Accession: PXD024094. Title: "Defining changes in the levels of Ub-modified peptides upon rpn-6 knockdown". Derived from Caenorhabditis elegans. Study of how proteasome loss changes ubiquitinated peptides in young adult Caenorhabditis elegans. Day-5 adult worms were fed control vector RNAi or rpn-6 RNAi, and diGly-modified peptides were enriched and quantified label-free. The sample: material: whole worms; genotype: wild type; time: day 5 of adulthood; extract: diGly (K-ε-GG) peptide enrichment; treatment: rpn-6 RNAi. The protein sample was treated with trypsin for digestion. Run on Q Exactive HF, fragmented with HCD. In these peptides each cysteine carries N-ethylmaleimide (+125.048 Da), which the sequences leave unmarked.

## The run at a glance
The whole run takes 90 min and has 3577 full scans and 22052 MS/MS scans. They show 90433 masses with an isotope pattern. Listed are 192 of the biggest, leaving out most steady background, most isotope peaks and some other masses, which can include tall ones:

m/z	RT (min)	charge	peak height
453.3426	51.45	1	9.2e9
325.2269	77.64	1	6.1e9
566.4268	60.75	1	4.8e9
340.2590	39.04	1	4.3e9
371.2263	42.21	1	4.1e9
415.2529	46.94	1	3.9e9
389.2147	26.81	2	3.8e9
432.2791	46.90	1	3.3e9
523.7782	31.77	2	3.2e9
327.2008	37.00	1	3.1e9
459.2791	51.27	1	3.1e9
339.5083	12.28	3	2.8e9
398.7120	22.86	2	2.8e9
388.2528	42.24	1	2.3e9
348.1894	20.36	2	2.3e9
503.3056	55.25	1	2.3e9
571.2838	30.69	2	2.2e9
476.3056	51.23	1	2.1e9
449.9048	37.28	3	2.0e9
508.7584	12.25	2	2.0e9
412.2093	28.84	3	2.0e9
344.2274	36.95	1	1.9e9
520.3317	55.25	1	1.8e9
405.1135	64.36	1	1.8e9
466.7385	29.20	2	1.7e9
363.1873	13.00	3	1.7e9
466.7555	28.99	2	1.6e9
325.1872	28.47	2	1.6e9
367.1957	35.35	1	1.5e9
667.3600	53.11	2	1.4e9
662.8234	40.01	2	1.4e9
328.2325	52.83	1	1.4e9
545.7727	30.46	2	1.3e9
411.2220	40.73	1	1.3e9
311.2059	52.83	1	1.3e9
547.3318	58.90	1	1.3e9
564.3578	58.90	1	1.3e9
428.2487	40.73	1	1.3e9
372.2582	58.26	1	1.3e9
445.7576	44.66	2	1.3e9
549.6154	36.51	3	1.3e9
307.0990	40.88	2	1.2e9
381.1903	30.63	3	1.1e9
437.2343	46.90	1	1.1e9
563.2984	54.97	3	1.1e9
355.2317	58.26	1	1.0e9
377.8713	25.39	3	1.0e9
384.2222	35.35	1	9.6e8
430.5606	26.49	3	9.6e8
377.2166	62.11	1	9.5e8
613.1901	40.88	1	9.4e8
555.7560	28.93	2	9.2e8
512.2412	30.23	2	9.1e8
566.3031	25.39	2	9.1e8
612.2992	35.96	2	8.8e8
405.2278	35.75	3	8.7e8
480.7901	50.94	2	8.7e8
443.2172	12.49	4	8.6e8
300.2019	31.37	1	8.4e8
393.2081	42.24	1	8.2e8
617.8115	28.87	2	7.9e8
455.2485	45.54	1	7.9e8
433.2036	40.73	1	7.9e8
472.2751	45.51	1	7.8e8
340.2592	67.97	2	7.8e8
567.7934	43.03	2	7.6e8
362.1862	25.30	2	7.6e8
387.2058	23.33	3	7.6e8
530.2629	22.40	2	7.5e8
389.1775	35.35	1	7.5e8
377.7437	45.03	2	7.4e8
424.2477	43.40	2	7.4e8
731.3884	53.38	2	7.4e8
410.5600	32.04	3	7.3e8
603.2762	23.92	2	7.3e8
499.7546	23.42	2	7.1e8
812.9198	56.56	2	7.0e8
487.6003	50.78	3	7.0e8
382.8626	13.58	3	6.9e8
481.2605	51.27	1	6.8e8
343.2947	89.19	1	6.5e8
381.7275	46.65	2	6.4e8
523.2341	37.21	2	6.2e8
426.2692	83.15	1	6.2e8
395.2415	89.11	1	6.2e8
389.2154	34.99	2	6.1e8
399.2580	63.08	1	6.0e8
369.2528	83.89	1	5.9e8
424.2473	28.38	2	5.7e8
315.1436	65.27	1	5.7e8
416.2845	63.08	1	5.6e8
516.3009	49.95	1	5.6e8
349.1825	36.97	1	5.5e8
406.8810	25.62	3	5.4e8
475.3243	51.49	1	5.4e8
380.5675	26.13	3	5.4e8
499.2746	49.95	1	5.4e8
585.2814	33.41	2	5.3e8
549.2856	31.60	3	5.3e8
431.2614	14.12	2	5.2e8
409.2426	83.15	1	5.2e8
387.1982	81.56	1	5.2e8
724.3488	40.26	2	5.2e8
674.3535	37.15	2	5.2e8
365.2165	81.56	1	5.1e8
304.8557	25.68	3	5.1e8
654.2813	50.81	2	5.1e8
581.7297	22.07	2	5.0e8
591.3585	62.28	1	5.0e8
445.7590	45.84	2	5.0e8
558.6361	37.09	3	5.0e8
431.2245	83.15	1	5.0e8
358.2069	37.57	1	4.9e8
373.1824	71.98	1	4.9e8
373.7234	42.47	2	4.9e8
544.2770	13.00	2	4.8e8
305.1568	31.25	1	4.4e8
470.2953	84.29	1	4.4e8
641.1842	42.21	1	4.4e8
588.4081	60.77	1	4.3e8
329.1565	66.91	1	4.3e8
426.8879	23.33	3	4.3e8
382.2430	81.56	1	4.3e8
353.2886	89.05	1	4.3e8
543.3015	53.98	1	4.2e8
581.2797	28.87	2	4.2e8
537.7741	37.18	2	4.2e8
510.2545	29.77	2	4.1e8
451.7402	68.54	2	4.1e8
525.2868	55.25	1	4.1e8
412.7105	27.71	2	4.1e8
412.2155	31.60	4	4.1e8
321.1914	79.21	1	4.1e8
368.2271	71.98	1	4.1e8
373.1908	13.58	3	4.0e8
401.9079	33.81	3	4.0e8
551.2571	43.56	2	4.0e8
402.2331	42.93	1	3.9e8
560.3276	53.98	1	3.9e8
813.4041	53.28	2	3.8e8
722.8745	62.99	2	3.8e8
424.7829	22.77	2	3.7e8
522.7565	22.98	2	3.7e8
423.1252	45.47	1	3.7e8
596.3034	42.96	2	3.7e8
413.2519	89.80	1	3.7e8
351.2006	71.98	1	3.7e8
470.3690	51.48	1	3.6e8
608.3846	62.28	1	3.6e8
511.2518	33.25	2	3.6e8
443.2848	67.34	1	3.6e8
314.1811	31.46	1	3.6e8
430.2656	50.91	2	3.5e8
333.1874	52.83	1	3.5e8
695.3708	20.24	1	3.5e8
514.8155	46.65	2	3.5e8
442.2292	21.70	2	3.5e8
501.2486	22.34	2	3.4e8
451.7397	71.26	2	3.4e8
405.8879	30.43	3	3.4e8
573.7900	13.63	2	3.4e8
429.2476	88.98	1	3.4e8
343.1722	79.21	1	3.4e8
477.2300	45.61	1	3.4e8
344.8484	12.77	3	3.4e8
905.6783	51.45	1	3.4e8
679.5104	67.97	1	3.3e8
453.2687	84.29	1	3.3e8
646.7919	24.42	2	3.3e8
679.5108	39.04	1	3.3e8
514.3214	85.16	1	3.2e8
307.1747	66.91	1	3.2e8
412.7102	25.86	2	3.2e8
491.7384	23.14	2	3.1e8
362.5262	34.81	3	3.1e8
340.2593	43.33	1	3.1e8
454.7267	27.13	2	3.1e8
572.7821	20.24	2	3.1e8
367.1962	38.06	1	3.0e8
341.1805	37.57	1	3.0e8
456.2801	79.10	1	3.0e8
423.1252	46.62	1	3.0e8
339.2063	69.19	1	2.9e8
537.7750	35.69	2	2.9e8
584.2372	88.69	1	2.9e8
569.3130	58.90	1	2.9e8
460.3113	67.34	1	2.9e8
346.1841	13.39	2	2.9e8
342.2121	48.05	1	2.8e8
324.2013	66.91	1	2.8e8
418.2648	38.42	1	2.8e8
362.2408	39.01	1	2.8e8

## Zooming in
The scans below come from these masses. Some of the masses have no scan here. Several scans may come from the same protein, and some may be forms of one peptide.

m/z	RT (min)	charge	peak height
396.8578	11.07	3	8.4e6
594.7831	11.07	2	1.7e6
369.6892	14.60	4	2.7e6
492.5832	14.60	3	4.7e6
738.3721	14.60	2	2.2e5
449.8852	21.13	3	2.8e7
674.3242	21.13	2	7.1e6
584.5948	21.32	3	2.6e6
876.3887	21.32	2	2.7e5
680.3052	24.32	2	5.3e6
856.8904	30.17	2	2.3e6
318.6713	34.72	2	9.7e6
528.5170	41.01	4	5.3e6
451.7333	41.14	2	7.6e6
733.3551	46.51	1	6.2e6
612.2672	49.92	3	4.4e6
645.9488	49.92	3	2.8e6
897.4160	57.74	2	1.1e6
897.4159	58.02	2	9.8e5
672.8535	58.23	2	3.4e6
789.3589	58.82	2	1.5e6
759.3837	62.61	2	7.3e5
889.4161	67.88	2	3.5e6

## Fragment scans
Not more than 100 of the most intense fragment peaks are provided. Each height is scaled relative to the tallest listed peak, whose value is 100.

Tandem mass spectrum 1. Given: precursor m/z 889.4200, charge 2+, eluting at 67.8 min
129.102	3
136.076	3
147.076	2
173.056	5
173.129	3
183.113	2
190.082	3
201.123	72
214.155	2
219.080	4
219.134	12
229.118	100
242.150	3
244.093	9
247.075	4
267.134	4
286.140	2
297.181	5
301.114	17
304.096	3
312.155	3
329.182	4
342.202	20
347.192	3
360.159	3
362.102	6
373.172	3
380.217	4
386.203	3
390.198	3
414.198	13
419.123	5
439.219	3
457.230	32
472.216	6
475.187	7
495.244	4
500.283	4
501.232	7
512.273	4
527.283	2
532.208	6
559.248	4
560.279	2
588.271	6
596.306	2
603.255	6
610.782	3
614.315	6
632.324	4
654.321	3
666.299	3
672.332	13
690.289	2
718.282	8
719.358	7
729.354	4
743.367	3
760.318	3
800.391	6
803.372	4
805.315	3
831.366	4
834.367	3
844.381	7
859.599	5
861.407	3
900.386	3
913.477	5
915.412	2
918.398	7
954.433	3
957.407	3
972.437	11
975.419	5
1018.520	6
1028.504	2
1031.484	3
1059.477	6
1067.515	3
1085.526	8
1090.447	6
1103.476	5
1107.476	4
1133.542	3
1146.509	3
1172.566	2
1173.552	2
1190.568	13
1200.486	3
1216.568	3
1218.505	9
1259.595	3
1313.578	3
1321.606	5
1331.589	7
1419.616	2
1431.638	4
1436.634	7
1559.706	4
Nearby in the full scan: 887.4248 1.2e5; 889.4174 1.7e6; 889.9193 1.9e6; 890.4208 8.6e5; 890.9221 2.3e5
Peptide call: DLIDMGDGK[GG]SLGDQLS [0.99]
From: TOM1-like protein 2 (tmyb-1, Q95QX5)
Explained peaks:
173.06	internal-GD
201.12	a2
214.16	internal-QL-CO
219.08	internal-DM-CO
219.13	y2
229.12	b2
242.15	internal-QL
244.09	internal-DQ
247.08	internal-DM
286.14	internal-LGD
301.11	internal-GDQ
304.10	internal-DMG
329.18	y3-H2O
342.20	b3
347.19	y3
360.16	internal-IDM
373.17	internal-SLGD
414.20	internal-LGDQ
419.12	internal-DMGD
439.22	b4-H2O
457.23	b4
472.22	internal-GDGK[GG]
500.28	internal-GK[GG]SL
501.23	y5-H2O
560.28	a5
588.27	b5
614.32	y6-H2O
632.32	y6
719.36	y7
760.32	b7
1018.52	y9
1031.48	a9
1059.48	b9
1133.54	y10
1146.51	b10
1190.57	y11
1259.60	b11
1321.61	y12
1419.62	y13-NH3
1431.64	b13
1436.63	y13
1559.71	b14

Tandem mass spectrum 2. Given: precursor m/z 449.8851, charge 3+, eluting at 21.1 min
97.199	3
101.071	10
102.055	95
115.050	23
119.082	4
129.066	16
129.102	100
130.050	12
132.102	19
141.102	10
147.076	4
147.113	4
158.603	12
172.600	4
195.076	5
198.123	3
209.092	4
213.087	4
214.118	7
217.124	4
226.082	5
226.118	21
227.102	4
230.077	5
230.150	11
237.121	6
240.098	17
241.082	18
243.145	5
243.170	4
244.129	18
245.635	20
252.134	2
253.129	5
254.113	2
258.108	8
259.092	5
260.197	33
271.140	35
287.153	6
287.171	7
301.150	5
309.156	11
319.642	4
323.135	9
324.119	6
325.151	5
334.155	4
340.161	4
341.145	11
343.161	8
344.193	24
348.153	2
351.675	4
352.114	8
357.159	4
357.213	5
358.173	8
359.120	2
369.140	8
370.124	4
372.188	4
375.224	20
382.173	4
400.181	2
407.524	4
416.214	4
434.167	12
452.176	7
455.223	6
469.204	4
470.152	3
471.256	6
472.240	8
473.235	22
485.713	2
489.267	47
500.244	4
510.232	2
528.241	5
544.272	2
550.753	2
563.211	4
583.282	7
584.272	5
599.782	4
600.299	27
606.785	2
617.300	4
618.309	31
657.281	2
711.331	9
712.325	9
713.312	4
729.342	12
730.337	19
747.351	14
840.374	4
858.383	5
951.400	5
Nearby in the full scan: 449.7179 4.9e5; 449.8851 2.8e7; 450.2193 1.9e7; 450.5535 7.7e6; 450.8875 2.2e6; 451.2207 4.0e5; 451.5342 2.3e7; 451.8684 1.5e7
Peptide call: TK[GG]EQEENDKL [0.95]
From: TOM1-like protein 2 (tmyb-1, Q95QX5)
Explained peaks:
101.07	imm(Q)
102.06	imm(E)
132.10	y1
172.60	b2 2+
237.12	b3 2+
243.17	y2-NH3
260.20	y2
301.15	b4 2+
344.19	b2
357.16	b5-NH3 2+
357.21	y3-H2O
358.17	internal-NDK
359.12	internal-END
375.22	y3
455.22	b3-H2O
471.26	y4-H2O
472.24	y4-NH3
473.24	b3
489.27	y4
500.24	internal-K[GG]EQ
583.28	b4-H2O
584.27	b4-NH3
600.30	y5-H2O
618.31	y5
712.33	b5-H2O
713.31	b5-NH3
729.34	y6-H2O
730.34	b5
747.35	y6
858.38	y7-NH3

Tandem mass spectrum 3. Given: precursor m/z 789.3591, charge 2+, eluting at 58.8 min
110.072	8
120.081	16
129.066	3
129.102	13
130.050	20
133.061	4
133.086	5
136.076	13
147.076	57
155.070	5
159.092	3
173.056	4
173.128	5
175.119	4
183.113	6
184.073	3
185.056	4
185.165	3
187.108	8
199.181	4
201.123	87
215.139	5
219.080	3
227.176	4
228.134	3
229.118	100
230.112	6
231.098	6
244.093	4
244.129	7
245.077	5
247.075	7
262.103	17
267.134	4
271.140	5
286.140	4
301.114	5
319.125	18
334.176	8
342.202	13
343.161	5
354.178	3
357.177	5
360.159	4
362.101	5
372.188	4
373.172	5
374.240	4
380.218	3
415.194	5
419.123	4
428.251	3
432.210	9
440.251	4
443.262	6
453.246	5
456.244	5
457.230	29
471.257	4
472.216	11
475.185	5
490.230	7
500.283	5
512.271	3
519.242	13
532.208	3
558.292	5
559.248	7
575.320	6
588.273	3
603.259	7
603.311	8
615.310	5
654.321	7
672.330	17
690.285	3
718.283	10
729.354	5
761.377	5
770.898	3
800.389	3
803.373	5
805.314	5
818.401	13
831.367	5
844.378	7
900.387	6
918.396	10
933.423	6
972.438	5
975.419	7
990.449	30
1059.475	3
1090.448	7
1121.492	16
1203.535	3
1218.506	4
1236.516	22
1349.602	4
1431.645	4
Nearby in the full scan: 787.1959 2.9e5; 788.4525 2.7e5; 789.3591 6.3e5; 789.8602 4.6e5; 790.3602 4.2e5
Against scan 1, this peptide measures about 200.12 Da lighter. Recurring here: that scan's b2, b3, b4, b5, b9 and b13. Shifted by that mass: scan 1's y6 to 432.21 (y4 here), y7 to 519.24 (y5 here), y9 to 818.40 (y7 here), y10 to 933.42 (y8 here), y11 to 990.45 (y9 here).
Peptide call: DLIDMGDGK[GG]SLGDQ [0.99]
From: TOM1-like protein 2 (tmyb-1, Q95QX5)
Explained peaks:
129.07	y1-H2O
130.05	y1-NH3
147.08	y1
173.06	internal-GD
199.18	internal-LI-CO
201.12	a2
219.08	internal-DM-CO
227.18	internal-LI
229.12	b2
244.09	y2-H2O
245.08	y2-NH3
247.08	internal-DM
262.10	y2
286.14	internal-LGD
301.11	y3-H2O
319.13	y3
342.20	b3
360.16	internal-IDM
373.17	internal-SLGD
415.19	internal-DGK[GG]
419.12	internal-DMGD
432.21	y4
443.26	internal-K[GG]SL
457.23	b4
472.22	internal-GDGK[GG]
500.28	internal-GK[GG]SL
519.24	y5
588.27	b5
761.38	y6
800.39	y7-H2O
818.40	y7
933.42	y8
972.44	y9-H2O
990.45	y9
1059.48	b9
1121.49	y10
1218.51	y11-H2O
1236.52	y11
1349.60	y12
1431.65	b13

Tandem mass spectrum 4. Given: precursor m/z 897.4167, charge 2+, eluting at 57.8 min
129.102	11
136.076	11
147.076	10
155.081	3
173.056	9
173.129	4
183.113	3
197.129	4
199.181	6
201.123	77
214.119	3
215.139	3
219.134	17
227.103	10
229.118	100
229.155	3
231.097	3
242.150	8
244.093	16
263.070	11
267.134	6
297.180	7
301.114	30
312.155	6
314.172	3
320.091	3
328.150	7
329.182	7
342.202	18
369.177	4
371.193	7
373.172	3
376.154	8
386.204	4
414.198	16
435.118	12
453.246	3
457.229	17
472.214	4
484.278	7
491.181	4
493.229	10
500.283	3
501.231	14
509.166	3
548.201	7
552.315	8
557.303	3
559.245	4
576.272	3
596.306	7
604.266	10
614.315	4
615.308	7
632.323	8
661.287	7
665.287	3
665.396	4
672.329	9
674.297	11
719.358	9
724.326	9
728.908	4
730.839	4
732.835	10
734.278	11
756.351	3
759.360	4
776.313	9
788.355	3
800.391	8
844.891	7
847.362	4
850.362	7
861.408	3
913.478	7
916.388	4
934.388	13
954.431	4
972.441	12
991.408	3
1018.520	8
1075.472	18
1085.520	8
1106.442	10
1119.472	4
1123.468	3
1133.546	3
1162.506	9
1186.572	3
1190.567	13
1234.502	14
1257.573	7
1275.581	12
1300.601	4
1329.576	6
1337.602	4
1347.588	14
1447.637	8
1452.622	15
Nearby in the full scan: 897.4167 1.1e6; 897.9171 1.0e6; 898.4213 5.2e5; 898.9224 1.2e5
Compared with scan 1, the neutral mass is about 15.99 Da heavier. Shared peaks include scan 1's b3, b4, y2, y6, y7, y9, y10 and y11. Shifted by that mass: that scan's b5 to 604.27, b7 to 776.31, b9 to 1075.47, b10 to 1162.51, b11 to 1275.58.
Peptide call: DLIDM[Oxidation]GDGK[GG]SLGDQLS [0.99]
From: TOM1-like protein 2 (tmyb-1, Q95QX5)
Explained peaks:
173.06	internal-GD
201.12	a2
219.13	y2
229.12	b2
242.15	internal-QL
244.09	internal-DQ
263.07	internal-DM[Oxidation]
301.11	internal-GDQ
320.09	internal-DM[Oxidation]G
329.18	y3-H2O
342.20	b3
373.17	internal-SLGD
376.15	internal-IDM[Oxidation]
414.20	internal-LGDQ
435.12	internal-DM[Oxidation]GD
457.23	b4
472.21	internal-GDGK[GG]
500.28	internal-GK[GG]SL
501.23	y5-H2O
576.27	a5
604.27	b5
614.32	y6-H2O
632.32	y6
661.29	b6
719.36	y7
724.33	b13 2+
776.31	b7
788.36	b14 2+
844.89	b15 2+
1018.52	y9
1075.47	b9
1133.55	y10
1162.51	b10
1190.57	y11
1257.57	b11-H2O
1275.58	b11
1337.60	y12
1447.64	b13
1452.62	y13

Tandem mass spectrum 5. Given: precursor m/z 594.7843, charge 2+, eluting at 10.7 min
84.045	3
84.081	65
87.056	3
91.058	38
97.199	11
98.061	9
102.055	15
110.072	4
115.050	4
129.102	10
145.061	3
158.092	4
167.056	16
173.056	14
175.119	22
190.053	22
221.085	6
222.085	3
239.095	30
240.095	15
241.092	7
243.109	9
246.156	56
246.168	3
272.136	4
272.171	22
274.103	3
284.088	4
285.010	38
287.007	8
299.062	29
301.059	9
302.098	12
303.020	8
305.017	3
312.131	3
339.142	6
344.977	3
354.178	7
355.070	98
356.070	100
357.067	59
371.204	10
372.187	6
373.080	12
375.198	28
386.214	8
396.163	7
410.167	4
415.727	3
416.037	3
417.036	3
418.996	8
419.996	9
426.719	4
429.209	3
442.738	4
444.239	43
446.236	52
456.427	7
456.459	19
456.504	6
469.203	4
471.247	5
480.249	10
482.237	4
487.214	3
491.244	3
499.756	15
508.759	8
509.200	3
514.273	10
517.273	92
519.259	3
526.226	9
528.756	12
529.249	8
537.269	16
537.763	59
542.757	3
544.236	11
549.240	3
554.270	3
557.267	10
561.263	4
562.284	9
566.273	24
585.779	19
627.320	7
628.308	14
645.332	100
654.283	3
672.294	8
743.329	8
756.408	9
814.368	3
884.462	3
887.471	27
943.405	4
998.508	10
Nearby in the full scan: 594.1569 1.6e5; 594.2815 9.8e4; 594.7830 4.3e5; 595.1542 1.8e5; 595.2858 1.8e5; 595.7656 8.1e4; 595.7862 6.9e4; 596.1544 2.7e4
Peptide call: DGEK[GG]QAAEAR [0.99]
From: TOM1-like protein 2 (tmyb-1, Q95QX5)
Explained peaks:
84.05	imm(E-H2O)
102.06	imm(E)
145.06	a2
158.09	y1-NH3
173.06	b2
175.12	y1
246.16	y2
274.10	a3
284.09	b3-H2O
302.10	b3
375.20	y3
429.21	y4-NH3
444.24	y7 2+
446.24	y4
499.76	y8-H2O 2+
508.76	y8 2+
517.27	y5
526.23	b4-H2O
528.76	y9-NH3 2+
537.27	y9 2+
544.24	b4
557.27	internal-GEK[GG]Q
585.78	parent-H2O 2+
627.32	y6-H2O
628.31	y6-NH3
645.33	y6
654.28	b5-H2O
672.29	b5
743.33	b6
814.37	b7
887.47	y7
943.41	b8
998.51	y8-H2O

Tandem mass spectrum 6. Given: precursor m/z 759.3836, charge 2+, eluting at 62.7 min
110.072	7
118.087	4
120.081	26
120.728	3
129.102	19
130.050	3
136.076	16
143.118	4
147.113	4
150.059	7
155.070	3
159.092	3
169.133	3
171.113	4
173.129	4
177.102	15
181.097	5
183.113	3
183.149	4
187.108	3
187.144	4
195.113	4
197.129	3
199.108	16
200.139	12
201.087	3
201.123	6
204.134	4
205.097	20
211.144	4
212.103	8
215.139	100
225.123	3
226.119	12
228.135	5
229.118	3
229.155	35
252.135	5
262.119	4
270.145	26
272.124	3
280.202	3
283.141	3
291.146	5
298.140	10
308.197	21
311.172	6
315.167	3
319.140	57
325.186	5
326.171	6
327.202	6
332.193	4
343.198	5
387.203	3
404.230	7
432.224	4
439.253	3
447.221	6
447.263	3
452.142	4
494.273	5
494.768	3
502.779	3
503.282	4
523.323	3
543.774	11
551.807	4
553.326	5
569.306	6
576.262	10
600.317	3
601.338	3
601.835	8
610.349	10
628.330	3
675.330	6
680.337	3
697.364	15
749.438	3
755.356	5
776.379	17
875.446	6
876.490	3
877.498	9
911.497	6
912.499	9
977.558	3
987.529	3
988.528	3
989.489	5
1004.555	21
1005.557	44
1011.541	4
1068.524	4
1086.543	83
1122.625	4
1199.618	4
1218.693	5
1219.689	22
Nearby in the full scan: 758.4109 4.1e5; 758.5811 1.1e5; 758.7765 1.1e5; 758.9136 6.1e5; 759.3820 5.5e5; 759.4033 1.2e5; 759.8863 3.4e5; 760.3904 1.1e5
Peptide call: GFNLPNVTVEDQGK [0.99]
From: Small ribosomal subunit protein eS17 (rps-17, O01692)
Explained peaks:
120.08	imm(F)
129.10	y1-H2O
147.11	y1
177.10	a2
187.11	y2-NH3
204.13	y2
205.10	b2
291.15	a3
311.17	internal-PNV
315.17	y3-NH3
319.14	b3
325.19	internal-NLP
332.19	y3
404.23	a4
432.22	b4
447.22	y4
543.77	y10 2+
576.26	y5
600.32	y11 2+
675.33	y6
776.38	y7
875.45	y8
989.49	y9
1068.52	y10-H2O
1086.54	y10
1199.62	y11

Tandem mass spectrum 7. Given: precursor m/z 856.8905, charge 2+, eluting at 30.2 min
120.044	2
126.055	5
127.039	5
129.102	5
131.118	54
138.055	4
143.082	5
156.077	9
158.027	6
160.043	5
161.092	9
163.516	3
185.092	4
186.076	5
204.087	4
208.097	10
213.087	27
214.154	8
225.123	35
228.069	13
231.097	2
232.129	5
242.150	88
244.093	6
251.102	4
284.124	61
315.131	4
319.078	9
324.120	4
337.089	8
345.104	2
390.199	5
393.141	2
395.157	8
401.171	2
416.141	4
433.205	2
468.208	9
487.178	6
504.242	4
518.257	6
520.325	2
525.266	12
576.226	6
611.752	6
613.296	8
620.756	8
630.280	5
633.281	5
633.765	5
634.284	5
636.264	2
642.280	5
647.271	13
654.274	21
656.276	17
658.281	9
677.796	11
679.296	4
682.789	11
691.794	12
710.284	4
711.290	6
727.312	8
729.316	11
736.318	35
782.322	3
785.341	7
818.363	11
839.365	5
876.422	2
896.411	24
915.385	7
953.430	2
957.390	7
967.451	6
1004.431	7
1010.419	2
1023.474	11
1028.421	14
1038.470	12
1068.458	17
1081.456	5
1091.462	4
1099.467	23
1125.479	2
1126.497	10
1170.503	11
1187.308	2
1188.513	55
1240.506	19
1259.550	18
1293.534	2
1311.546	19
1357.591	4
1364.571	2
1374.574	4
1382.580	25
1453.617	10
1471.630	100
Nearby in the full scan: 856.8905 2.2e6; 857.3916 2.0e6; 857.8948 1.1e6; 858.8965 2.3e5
Peptide call: LQPDAPSGEK[GG]GDGDAAA [0.99]
From: CSD domain-containing protein (cey-4, G5EDV3)
Explained peaks:
143.08	y2-H2O
161.09	y2
214.15	a2
225.12	b2-NH3
232.13	y3
242.15	b2
244.09	internal-GDA
284.12	internal-PDA
315.13	internal-GDAA
345.10	internal-GDGD
401.17	y8-NH3 2+
468.21	internal-PDAPS
525.27	b5
576.23	y7
613.30	internal-PSGEK[GG]
630.28	y13 2+
727.31	y15-H2O 2+
736.32	y15 2+
818.36	y8
1004.43	y10
1091.46	y11
1170.50	y12-H2O
1188.51	y12
1259.55	y13
1374.57	y14
1453.62	y15-H2O
1471.63	y15

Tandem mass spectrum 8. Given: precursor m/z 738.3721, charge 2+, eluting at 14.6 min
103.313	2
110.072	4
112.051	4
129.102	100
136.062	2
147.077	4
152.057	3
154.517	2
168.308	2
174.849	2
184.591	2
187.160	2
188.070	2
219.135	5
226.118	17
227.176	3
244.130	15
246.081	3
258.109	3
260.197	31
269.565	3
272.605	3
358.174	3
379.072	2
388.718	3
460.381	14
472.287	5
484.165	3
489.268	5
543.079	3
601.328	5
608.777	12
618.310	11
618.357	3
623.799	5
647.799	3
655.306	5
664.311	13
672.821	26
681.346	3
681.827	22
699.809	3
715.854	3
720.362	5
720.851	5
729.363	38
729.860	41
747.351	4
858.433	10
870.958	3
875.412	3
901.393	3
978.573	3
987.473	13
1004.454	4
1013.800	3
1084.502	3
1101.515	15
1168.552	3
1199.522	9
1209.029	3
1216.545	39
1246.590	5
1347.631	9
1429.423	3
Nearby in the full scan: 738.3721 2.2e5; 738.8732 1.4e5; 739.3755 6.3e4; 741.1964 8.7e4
Compared with scan 2, the neutral mass is about 128.10 Da heavier. Recurring here: scan 2's y2, y4, y5 and y6. Moved by the same mass: that scan's b2 to 472.29 (b3 here), b3 to 601.33 (b4 here), b5 to 858.43 (b6 here).
Peptide call: KTK[GG]EQEENDKL [0.99]
From: TOM1-like protein 2 (tmyb-1, Q95QX5)
Explained peaks:
244.13	internal-DK
258.11	internal-EQ
260.20	y2
358.17	internal-NDK
472.29	b3
489.27	y4
601.33	b4
608.78	b9 2+
618.31	y5
623.80	y9 2+
664.31	b10-NH3 2+
672.82	b10 2+
729.36	parent-H2O 2+
729.86	parent-NH3 2+
747.35	y6
858.43	b6
875.41	y7
987.47	b7
1004.45	y8
1101.52	b8
1199.52	b9-NH3
1216.55	b9
1246.59	y9
1347.63	y10

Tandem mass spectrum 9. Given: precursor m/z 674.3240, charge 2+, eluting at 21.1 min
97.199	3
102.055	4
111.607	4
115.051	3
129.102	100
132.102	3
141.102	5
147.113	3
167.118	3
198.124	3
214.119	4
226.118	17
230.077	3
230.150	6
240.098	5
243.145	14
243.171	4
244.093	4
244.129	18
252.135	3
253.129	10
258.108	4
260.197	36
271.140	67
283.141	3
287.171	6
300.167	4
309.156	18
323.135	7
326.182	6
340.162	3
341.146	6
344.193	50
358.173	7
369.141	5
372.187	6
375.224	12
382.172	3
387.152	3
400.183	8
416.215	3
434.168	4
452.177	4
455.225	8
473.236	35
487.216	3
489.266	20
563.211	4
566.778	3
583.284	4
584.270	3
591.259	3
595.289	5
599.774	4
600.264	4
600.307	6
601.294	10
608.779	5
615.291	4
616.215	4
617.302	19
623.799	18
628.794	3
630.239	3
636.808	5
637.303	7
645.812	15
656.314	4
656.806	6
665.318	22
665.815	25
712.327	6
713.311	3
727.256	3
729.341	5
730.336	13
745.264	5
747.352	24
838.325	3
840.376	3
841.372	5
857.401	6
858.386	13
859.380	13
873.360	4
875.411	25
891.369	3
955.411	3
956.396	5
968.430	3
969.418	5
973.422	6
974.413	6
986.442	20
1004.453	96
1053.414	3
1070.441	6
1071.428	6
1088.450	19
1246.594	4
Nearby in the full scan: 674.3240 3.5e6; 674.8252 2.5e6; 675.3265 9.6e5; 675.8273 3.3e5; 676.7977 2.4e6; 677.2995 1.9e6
The same neutral mass as scan 2, in a different charge state and at about the same time. Shared peaks include scan 2's b2, b3, b5, y1, y2, y3, y4 and y6.
Peptide call: TK[GG]EQEENDKL [0.99]
From: TOM1-like protein 2 (tmyb-1, Q95QX5)
Explained peaks:
102.06	imm(E)
132.10	y1
230.08	internal-ND
240.10	internal-EQ-H2O
243.17	y2-NH3
244.09	internal-EN
244.13	internal-DK
258.11	internal-EQ
260.20	y2
326.18	b2-H2O
344.19	b2
358.17	internal-NDK
369.14	internal-EQE-H2O
372.19	internal-K[GG]E
375.22	y3
387.15	internal-EQE
455.23	b3-H2O
473.24	b3
487.22	b7 2+
489.27	y4
583.28	b4-H2O
584.27	b4-NH3
599.77	b9-H2O 2+
600.26	b9-NH3 2+
601.29	b4
608.78	b9 2+
615.29	y9-NH3 2+
623.80	y9 2+
665.32	parent-H2O 2+
665.82	parent-NH3 2+
712.33	b5-H2O
713.31	b5-NH3
729.34	y6-H2O
730.34	b5
747.35	y6
841.37	b6-H2O
857.40	y7-H2O
858.39	y7-NH3
859.38	b6
875.41	y7
955.41	b7-H2O
956.40	b7-NH3
973.42	b7
986.44	y8-H2O
1004.45	y8
1070.44	b8-H2O
1071.43	b8-NH3
1088.45	b8
1246.59	y9

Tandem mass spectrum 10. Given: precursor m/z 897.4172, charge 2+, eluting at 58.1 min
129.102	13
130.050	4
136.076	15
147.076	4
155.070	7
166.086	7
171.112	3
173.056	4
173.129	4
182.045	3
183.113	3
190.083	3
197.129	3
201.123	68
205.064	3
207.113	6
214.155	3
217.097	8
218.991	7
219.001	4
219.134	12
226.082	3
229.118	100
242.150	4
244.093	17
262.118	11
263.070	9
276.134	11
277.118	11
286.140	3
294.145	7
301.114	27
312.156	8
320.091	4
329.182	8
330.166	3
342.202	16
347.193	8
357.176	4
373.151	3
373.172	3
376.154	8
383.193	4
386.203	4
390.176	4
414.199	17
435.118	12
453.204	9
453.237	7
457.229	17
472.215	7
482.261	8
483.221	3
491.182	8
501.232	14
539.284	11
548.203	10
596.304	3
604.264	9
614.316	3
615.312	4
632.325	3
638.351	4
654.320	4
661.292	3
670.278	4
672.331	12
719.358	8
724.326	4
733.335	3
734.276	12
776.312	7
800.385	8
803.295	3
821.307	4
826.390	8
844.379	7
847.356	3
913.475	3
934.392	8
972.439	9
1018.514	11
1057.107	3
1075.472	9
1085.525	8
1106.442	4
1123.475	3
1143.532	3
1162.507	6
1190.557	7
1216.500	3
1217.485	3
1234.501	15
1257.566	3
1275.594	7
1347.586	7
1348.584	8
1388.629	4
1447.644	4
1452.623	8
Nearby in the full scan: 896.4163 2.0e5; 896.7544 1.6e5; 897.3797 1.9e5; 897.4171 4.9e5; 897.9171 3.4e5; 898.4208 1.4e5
The same precursor as scan 4 and at about the same time. The peaks in common include that scan's b13, b13 2+, y2, y6, y7, y9, y11 and y13.
Peptide call: DLIDM[Oxidation]GDGK[GG]SLGDQLS [0.99]
From: TOM1-like protein 2 (tmyb-1, Q95QX5)
Explained peaks:
171.11	internal-LG
173.06	internal-GD
201.12	a2
205.06	internal-M[Oxidation]G
214.16	internal-QL-CO
219.13	y2
229.12	b2
242.15	internal-QL
244.09	internal-DQ
263.07	internal-DM[Oxidation]
286.14	internal-LGD
301.11	internal-GDQ
320.09	internal-DM[Oxidation]G
329.18	y3-H2O
330.17	y3-NH3
342.20	b3
347.19	y3
357.18	internal-DQL
373.17	internal-SLGD
376.15	internal-IDM[Oxidation]
414.20	internal-LGDQ
435.12	internal-DM[Oxidation]GD
457.23	b4
472.22	internal-GDGK[GG]
501.23	y5-H2O
604.26	b5
614.32	y6-H2O
632.33	y6
661.29	b6
719.36	y7
724.33	b13 2+
776.31	b7
1018.51	y9
1075.47	b9
1162.51	b10
1190.56	y11
1257.57	b11-H2O
1275.59	b11
1388.63	y13-CH4SO
1447.64	b13
1452.62	y13

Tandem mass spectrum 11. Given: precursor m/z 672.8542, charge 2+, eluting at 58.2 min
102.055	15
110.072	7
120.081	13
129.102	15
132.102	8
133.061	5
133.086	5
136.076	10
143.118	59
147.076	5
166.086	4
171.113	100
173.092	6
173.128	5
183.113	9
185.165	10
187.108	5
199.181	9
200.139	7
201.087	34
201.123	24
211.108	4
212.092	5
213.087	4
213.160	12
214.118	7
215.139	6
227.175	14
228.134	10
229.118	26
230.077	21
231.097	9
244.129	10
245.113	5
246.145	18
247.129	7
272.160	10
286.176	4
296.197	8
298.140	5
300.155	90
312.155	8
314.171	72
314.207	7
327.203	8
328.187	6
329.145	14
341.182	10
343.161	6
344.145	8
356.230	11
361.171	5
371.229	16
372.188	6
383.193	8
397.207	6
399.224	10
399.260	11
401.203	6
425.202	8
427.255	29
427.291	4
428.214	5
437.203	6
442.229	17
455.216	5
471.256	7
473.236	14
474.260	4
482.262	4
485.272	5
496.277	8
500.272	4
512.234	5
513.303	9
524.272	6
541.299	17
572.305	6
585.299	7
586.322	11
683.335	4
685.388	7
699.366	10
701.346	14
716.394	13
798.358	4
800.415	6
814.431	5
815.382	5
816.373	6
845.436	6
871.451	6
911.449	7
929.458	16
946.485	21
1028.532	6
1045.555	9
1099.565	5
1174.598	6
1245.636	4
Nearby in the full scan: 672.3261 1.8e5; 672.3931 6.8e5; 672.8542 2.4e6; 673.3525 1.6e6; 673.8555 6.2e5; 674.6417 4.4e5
Peptide call: VAEVTEK[GG]LDNL [0.99]
From: CSD domain-containing protein (cey-4, G5EDV3)
Explained peaks:
102.06	imm(E)
132.10	y1
143.12	a2
171.11	b2
228.13	y2-H2O
229.12	y2-NH3
246.15	y2
272.16	a3
300.16	b3
343.16	y3-H2O
344.15	y3-NH3
361.17	y3
371.23	a4
399.22	b4
401.20	internal-AEVT
471.26	internal-K[GG]LD
473.24	internal-TEK[GG]
474.26	y4
482.26	b5-H2O
485.27	internal-EK[GG]L
500.27	b5
572.31	internal-VTEK[GG]
585.30	internal-K[GG]LDN
586.32	internal-TEK[GG]L
699.37	y5-NH3
716.39	y5
845.44	y6
871.45	b7
929.46	y7-NH3
946.49	y7
1028.53	y8-NH3
1045.56	y8
1099.57	b9
1174.60	y9
1245.64	y10

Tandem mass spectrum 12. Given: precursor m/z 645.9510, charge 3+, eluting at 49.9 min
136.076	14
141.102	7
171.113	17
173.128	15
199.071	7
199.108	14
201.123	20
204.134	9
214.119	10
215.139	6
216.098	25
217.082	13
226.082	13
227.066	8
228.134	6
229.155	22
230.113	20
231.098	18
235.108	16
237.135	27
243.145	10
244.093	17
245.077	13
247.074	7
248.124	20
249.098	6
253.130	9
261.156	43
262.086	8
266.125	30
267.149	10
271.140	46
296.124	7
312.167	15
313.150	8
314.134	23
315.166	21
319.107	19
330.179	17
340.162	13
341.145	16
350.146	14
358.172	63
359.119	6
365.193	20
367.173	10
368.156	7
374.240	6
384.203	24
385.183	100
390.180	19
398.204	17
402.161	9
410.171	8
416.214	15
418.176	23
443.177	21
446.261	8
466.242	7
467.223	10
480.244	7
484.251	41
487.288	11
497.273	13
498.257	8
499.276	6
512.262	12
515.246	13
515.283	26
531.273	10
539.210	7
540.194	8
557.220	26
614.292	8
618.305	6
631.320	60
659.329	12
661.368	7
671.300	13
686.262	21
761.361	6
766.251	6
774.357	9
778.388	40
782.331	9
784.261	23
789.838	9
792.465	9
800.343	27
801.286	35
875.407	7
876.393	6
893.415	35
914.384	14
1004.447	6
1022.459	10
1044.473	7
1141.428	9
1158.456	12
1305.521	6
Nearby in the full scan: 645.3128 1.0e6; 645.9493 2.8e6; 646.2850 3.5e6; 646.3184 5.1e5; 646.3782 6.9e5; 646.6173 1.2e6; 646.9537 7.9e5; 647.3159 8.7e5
Peptide call: DK[GG]PTDENEDFFVHQT [0.99]
From: CSD domain-containing protein (cey-4, G5EDV3)
Explained peaks:
230.11	y2-H2O
231.10	y2-NH3
248.12	y2
296.12	internal-PTD-H2O
314.13	internal-PTD
330.18	a2
340.16	b2-H2O
341.15	b2-NH3
358.17	b2
359.12	internal-DEN
365.19	internal-VHQ
367.17	y3-H2O
368.16	y3-NH3
384.20	internal-FVH
385.18	y3
410.17	internal-DFF
443.18	internal-PTDE
466.24	y4-H2O
467.22	y4-NH3
484.25	y4
512.26	internal-FVHQ
531.27	internal-FFVH
539.21	internal-EDFF
557.22	internal-PTDEN
614.29	y5-NH3
631.32	y5
671.30	b5
686.26	internal-PTDENE
761.36	y6-NH3
778.39	y6
782.33	b6-H2O
789.84	y13 2+
800.34	b6
875.41	y7-H2O
876.39	y7-NH3
893.42	y7
914.38	b7
1004.45	y8-H2O
1022.46	y8
1141.43	b9-NH3
1158.46	b9
1305.52	b10

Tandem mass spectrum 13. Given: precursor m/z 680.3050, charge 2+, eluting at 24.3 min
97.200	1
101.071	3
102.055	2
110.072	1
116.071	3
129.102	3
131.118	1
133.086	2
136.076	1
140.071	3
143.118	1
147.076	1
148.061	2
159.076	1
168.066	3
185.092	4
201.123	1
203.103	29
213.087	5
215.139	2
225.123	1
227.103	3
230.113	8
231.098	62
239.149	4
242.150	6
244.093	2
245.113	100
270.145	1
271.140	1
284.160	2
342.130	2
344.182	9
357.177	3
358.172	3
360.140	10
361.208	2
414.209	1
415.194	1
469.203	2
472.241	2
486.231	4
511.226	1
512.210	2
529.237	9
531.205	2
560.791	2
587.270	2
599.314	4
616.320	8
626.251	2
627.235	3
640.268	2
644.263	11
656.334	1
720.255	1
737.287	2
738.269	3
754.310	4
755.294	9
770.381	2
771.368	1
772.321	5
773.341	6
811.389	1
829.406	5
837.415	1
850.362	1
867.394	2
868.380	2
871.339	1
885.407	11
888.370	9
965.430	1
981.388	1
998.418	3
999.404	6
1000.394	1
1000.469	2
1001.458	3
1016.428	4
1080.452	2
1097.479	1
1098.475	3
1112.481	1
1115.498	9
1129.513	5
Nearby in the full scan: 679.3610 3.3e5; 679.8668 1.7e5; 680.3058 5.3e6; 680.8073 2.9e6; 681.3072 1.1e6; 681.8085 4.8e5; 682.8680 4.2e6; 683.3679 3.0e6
Peptide call: TEIQDK[GG]GNDPE [0.99]
From: protein-disulfide reductase (CELE_R05H5.3, Q21763)
Explained peaks:
101.07	imm(Q)
102.06	imm(E)
148.06	y1
203.10	a2
213.09	b2-H2O
227.10	y2-H2O
231.10	b2
242.15	internal-IQ
244.09	internal-QD
245.11	y2
342.13	y3-H2O
344.18	b3
357.18	internal-IQD
358.17	internal-DK[GG]
360.14	y3
414.21	internal-K[GG]GN
415.19	internal-DK[GG]G
472.24	b4
486.23	internal-QDK[GG]
529.24	internal-DK[GG]GN
531.21	y5
587.27	b5
599.31	internal-IQDK[GG]
773.34	y6
811.39	b6-H2O
829.41	b6
871.34	y7-NH3
888.37	y7
998.42	y8-H2O
999.40	y8-NH3
1000.47	b8
1016.43	y8
1097.48	b9-H2O
1098.48	b9-NH3
1112.48	y9-NH3
1115.50	b9
1129.51	y9

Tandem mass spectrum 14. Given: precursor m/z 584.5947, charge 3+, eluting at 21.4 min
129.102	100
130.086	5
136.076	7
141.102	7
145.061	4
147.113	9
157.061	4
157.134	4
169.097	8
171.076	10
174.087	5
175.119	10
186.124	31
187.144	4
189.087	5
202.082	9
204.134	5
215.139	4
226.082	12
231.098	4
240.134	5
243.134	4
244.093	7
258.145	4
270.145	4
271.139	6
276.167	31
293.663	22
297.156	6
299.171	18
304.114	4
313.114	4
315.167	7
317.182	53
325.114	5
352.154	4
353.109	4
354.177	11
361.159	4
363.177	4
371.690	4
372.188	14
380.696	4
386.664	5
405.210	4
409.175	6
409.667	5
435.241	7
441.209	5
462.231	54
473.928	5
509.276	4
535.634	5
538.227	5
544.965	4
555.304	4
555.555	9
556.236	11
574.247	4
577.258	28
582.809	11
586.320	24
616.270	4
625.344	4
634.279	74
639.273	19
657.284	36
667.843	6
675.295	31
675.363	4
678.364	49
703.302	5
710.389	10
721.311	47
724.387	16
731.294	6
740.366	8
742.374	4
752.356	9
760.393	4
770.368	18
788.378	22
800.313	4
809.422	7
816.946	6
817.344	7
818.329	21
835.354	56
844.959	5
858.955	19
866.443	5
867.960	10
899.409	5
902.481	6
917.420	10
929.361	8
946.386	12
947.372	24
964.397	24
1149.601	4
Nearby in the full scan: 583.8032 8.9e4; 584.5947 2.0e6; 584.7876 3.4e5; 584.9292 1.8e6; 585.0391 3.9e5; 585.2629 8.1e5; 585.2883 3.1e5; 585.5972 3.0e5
Peptide call: EK[GG]SDTIENSGDGETR [0.99]
From: CSD domain-containing protein (cey-4, G5EDV3)
Explained peaks:
145.06	internal-SG
174.09	internal-NS-CO
175.12	y1
187.14	internal-TI-CO
202.08	internal-NS
215.14	internal-TI
226.08	internal-EN-H2O
231.10	internal-ET
243.13	internal-IE
244.09	internal-EN
276.17	y2
304.11	internal-SDT
352.15	y7-H2O 2+
354.18	b2-H2O
361.16	y7 2+
372.19	b2
405.21	y3
409.18	y8-H2O 2+
409.67	y8-NH3 2+
441.21	b3-H2O
462.23	y4
556.24	b4-H2O
574.25	b4
577.26	y5
616.27	y6-H2O
634.28	y6
657.28	b5-H2O
675.30	b5
703.30	y7-H2O
721.31	y7
770.37	b6-H2O
788.38	b6
817.34	y8-H2O
818.33	y8-NH3
835.35	y8
899.41	b7-H2O
917.42	b7
946.39	y9-H2O
947.37	y9-NH3
964.40	y9

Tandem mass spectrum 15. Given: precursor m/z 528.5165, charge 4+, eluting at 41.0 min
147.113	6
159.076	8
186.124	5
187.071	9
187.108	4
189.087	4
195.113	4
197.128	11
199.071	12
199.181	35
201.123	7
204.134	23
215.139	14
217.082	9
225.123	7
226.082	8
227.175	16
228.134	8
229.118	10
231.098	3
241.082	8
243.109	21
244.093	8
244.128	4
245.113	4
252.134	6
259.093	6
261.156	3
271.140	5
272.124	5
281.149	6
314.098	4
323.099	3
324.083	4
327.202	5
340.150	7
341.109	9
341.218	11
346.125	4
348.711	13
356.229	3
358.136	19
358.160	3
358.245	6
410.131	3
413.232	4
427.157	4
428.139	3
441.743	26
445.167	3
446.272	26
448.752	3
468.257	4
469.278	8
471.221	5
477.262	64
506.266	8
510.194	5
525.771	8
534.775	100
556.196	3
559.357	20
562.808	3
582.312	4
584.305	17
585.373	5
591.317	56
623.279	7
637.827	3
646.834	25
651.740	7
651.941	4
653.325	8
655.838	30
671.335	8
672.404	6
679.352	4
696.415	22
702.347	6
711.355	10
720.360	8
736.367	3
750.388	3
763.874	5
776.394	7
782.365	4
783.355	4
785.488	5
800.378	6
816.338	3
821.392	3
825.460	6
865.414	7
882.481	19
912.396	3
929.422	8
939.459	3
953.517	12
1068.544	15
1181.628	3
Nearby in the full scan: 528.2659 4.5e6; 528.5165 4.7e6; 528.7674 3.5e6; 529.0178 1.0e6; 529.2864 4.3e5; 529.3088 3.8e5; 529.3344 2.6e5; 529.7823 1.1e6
Peptide call: LINQDSEELDAGEHLK[GG]GK selected as M+1 [0.99]
From: protein-disulfide reductase (CELE_R05H5.3, Q21763)
Explained peaks:
147.11	y1
159.08	internal-DA-CO
186.12	y2-H2O
187.07	internal-DA
187.11	y2-NH3
189.09	internal-SE-CO
199.07	internal-SE-H2O
199.18	a2
201.12	internal-LD-CO
204.13	y2
217.08	internal-SE
227.18	b2
228.13	internal-IN
229.12	internal-LD
231.10	internal-EE-CO
241.08	internal-EE-H2O
243.11	internal-NQ
244.09	internal-QD
259.09	internal-EE
340.15	internal-ELD-H2O
341.22	b3
346.13	internal-SEE
348.71	y5 2+
356.23	internal-LK[GG]
358.14	internal-NQD
358.16	internal-ELD
413.23	y6 2+
441.74	y7 2+
445.17	internal-NQDS
446.27	y3
468.26	y8-H2O 2+
469.28	b4
471.22	internal-INQD
477.26	y8 2+
525.77	y9-H2O 2+
534.78	y9 2+
559.36	y4
582.31	y10-H2O 2+
584.31	b5
591.32	y10 2+
646.83	y11-H2O 2+
653.33	b6-H2O
655.84	y11 2+
671.34	b6
696.42	y5
711.36	y12-H2O 2+
720.36	y12 2+
763.87	y13 2+
782.37	b7-H2O
783.36	b7-NH3
800.38	b7
821.39	y14 2+
825.46	y6
882.48	y7
912.40	b8-NH3
929.42	b8
953.52	y8
1068.54	y9
1181.63	y10

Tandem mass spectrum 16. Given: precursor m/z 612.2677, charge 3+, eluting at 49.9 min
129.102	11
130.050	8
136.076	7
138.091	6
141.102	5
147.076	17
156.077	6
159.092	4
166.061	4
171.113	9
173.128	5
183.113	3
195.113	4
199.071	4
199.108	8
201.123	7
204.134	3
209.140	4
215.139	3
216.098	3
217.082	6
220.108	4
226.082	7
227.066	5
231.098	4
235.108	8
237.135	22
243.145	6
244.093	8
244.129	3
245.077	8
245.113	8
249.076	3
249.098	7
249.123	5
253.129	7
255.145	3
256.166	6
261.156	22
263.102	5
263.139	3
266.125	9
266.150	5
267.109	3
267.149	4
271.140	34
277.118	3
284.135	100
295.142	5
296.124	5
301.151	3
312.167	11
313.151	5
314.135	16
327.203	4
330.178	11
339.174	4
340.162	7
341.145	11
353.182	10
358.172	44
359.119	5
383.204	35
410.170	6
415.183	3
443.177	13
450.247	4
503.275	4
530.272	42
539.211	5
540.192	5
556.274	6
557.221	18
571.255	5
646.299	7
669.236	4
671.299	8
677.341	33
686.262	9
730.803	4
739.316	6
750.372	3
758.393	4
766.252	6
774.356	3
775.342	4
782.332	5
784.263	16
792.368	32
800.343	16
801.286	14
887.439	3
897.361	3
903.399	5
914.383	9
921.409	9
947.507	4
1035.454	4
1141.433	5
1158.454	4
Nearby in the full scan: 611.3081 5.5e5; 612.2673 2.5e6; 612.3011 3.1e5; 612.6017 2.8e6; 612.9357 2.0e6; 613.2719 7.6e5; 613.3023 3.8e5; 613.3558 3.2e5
Against scan 12, this peptide measures about 101.05 Da lighter. The two peak together, so the shorter may have broken off the longer in the ion source. The peaks in common include that scan's b2, b5, b6, b7 and b9. Moved by the same mass: scan 12's y2 to 147.08 (y1 here), y3 to 284.14 (y2 here), y4 to 383.20 (y3 here), y5 to 530.27 (y4 here), y6 to 677.34 (y5 here).
Peptide call: DK[GG]PTDENEDFFVHQ [0.99]
From: CSD domain-containing protein (cey-4, G5EDV3)
Explained peaks:
130.05	y1-NH3
147.08	y1
171.11	internal-PT-CO
199.07	internal-TD-H2O
199.11	internal-PT
209.14	internal-VH-CO
216.10	internal-EN-CO
217.08	internal-TD
226.08	internal-EN-H2O
227.07	internal-DE-H2O
235.11	internal-DF-CO
237.14	internal-VH
244.09	internal-EN
245.08	internal-DE
263.10	internal-DF
266.13	y2-H2O
267.11	y2-NH3
267.15	internal-FF-CO
284.14	y2
295.14	internal-FF
296.12	internal-PTD-H2O
314.14	internal-PTD
330.18	a2
339.17	y5 2+
340.16	b2-H2O
341.15	b2-NH3
358.17	b2
359.12	internal-DEN
383.20	y3
410.17	internal-DFF
443.18	internal-PTDE
530.27	y4
539.21	internal-EDFF
556.27	b4
557.22	internal-PTDEN
671.30	b5
677.34	y5
686.26	internal-PTDENE
730.80	y12-NH3 2+
739.32	y12 2+
774.36	y6-H2O
775.34	y6-NH3
782.33	b6-H2O
792.37	y6
800.34	b6
897.36	b7-NH3
903.40	y7-H2O
914.38	b7
921.41	y7
1035.45	y8
1141.43	b9-NH3
1158.45	b9

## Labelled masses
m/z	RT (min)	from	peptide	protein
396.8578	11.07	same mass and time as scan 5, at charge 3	DGEK[GG]QAAEAR	tmyb-1
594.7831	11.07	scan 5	DGEK[GG]QAAEAR	tmyb-1
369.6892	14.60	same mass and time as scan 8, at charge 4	KTK[GG]EQEENDKL	tmyb-1
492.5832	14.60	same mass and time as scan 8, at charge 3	KTK[GG]EQEENDKL	tmyb-1
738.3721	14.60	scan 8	KTK[GG]EQEENDKL	tmyb-1
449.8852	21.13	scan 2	TK[GG]EQEENDKL	tmyb-1
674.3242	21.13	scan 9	TK[GG]EQEENDKL	tmyb-1
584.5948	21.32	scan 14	EK[GG]SDTIENSGDGETR	cey-4
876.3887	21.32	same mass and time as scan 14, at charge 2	EK[GG]SDTIENSGDGETR	cey-4
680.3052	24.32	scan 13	TEIQDK[GG]GNDPE	protein-disulfide reductase (Q21763)
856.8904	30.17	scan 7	LQPDAPSGEK[GG]GDGDAAA	cey-4
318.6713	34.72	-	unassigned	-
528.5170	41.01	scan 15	LINQDSEELDAGEHLK[GG]GK selected as M+1	protein-disulfide reductase (Q21763)
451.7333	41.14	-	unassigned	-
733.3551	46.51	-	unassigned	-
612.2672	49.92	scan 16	DK[GG]PTDENEDFFVHQ	cey-4
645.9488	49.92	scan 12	DK[GG]PTDENEDFFVHQT	cey-4
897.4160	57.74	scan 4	DLIDM[Oxidation]GDGK[GG]SLGDQLS	tmyb-1
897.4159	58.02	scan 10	DLIDM[Oxidation]GDGK[GG]SLGDQLS	tmyb-1
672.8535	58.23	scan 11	VAEVTEK[GG]LDNL	cey-4
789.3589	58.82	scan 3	DLIDMGDGK[GG]SLGDQ	tmyb-1
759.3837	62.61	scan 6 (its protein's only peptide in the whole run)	GFNLPNVTVEDQGK	rps-17 (rests on one peptide)
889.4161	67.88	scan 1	DLIDMGDGK[GG]SLGDQLS	tmyb-1

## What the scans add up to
- Scans 1, 2, 3, 4, 5, 8, 9 and 10: 5 peptides of TOM1-like protein 2 (tmyb-1, Q95QX5). These scans cover residues 340-365 and 427-437 of its 437 residues.
- Scans 7, 11, 12, 14 and 16: 5 peptides of CSD domain-containing protein (cey-4, G5EDV3). These scans cover residues 18-28, 108-122, 214-228 and 239-255 of its 294 residues.
- Scans 13 and 15: 2 peptides of protein-disulfide reductase (CELE_R05H5.3, Q21763). These scans cover residues 10-27 and 128-138 of its 149 residues.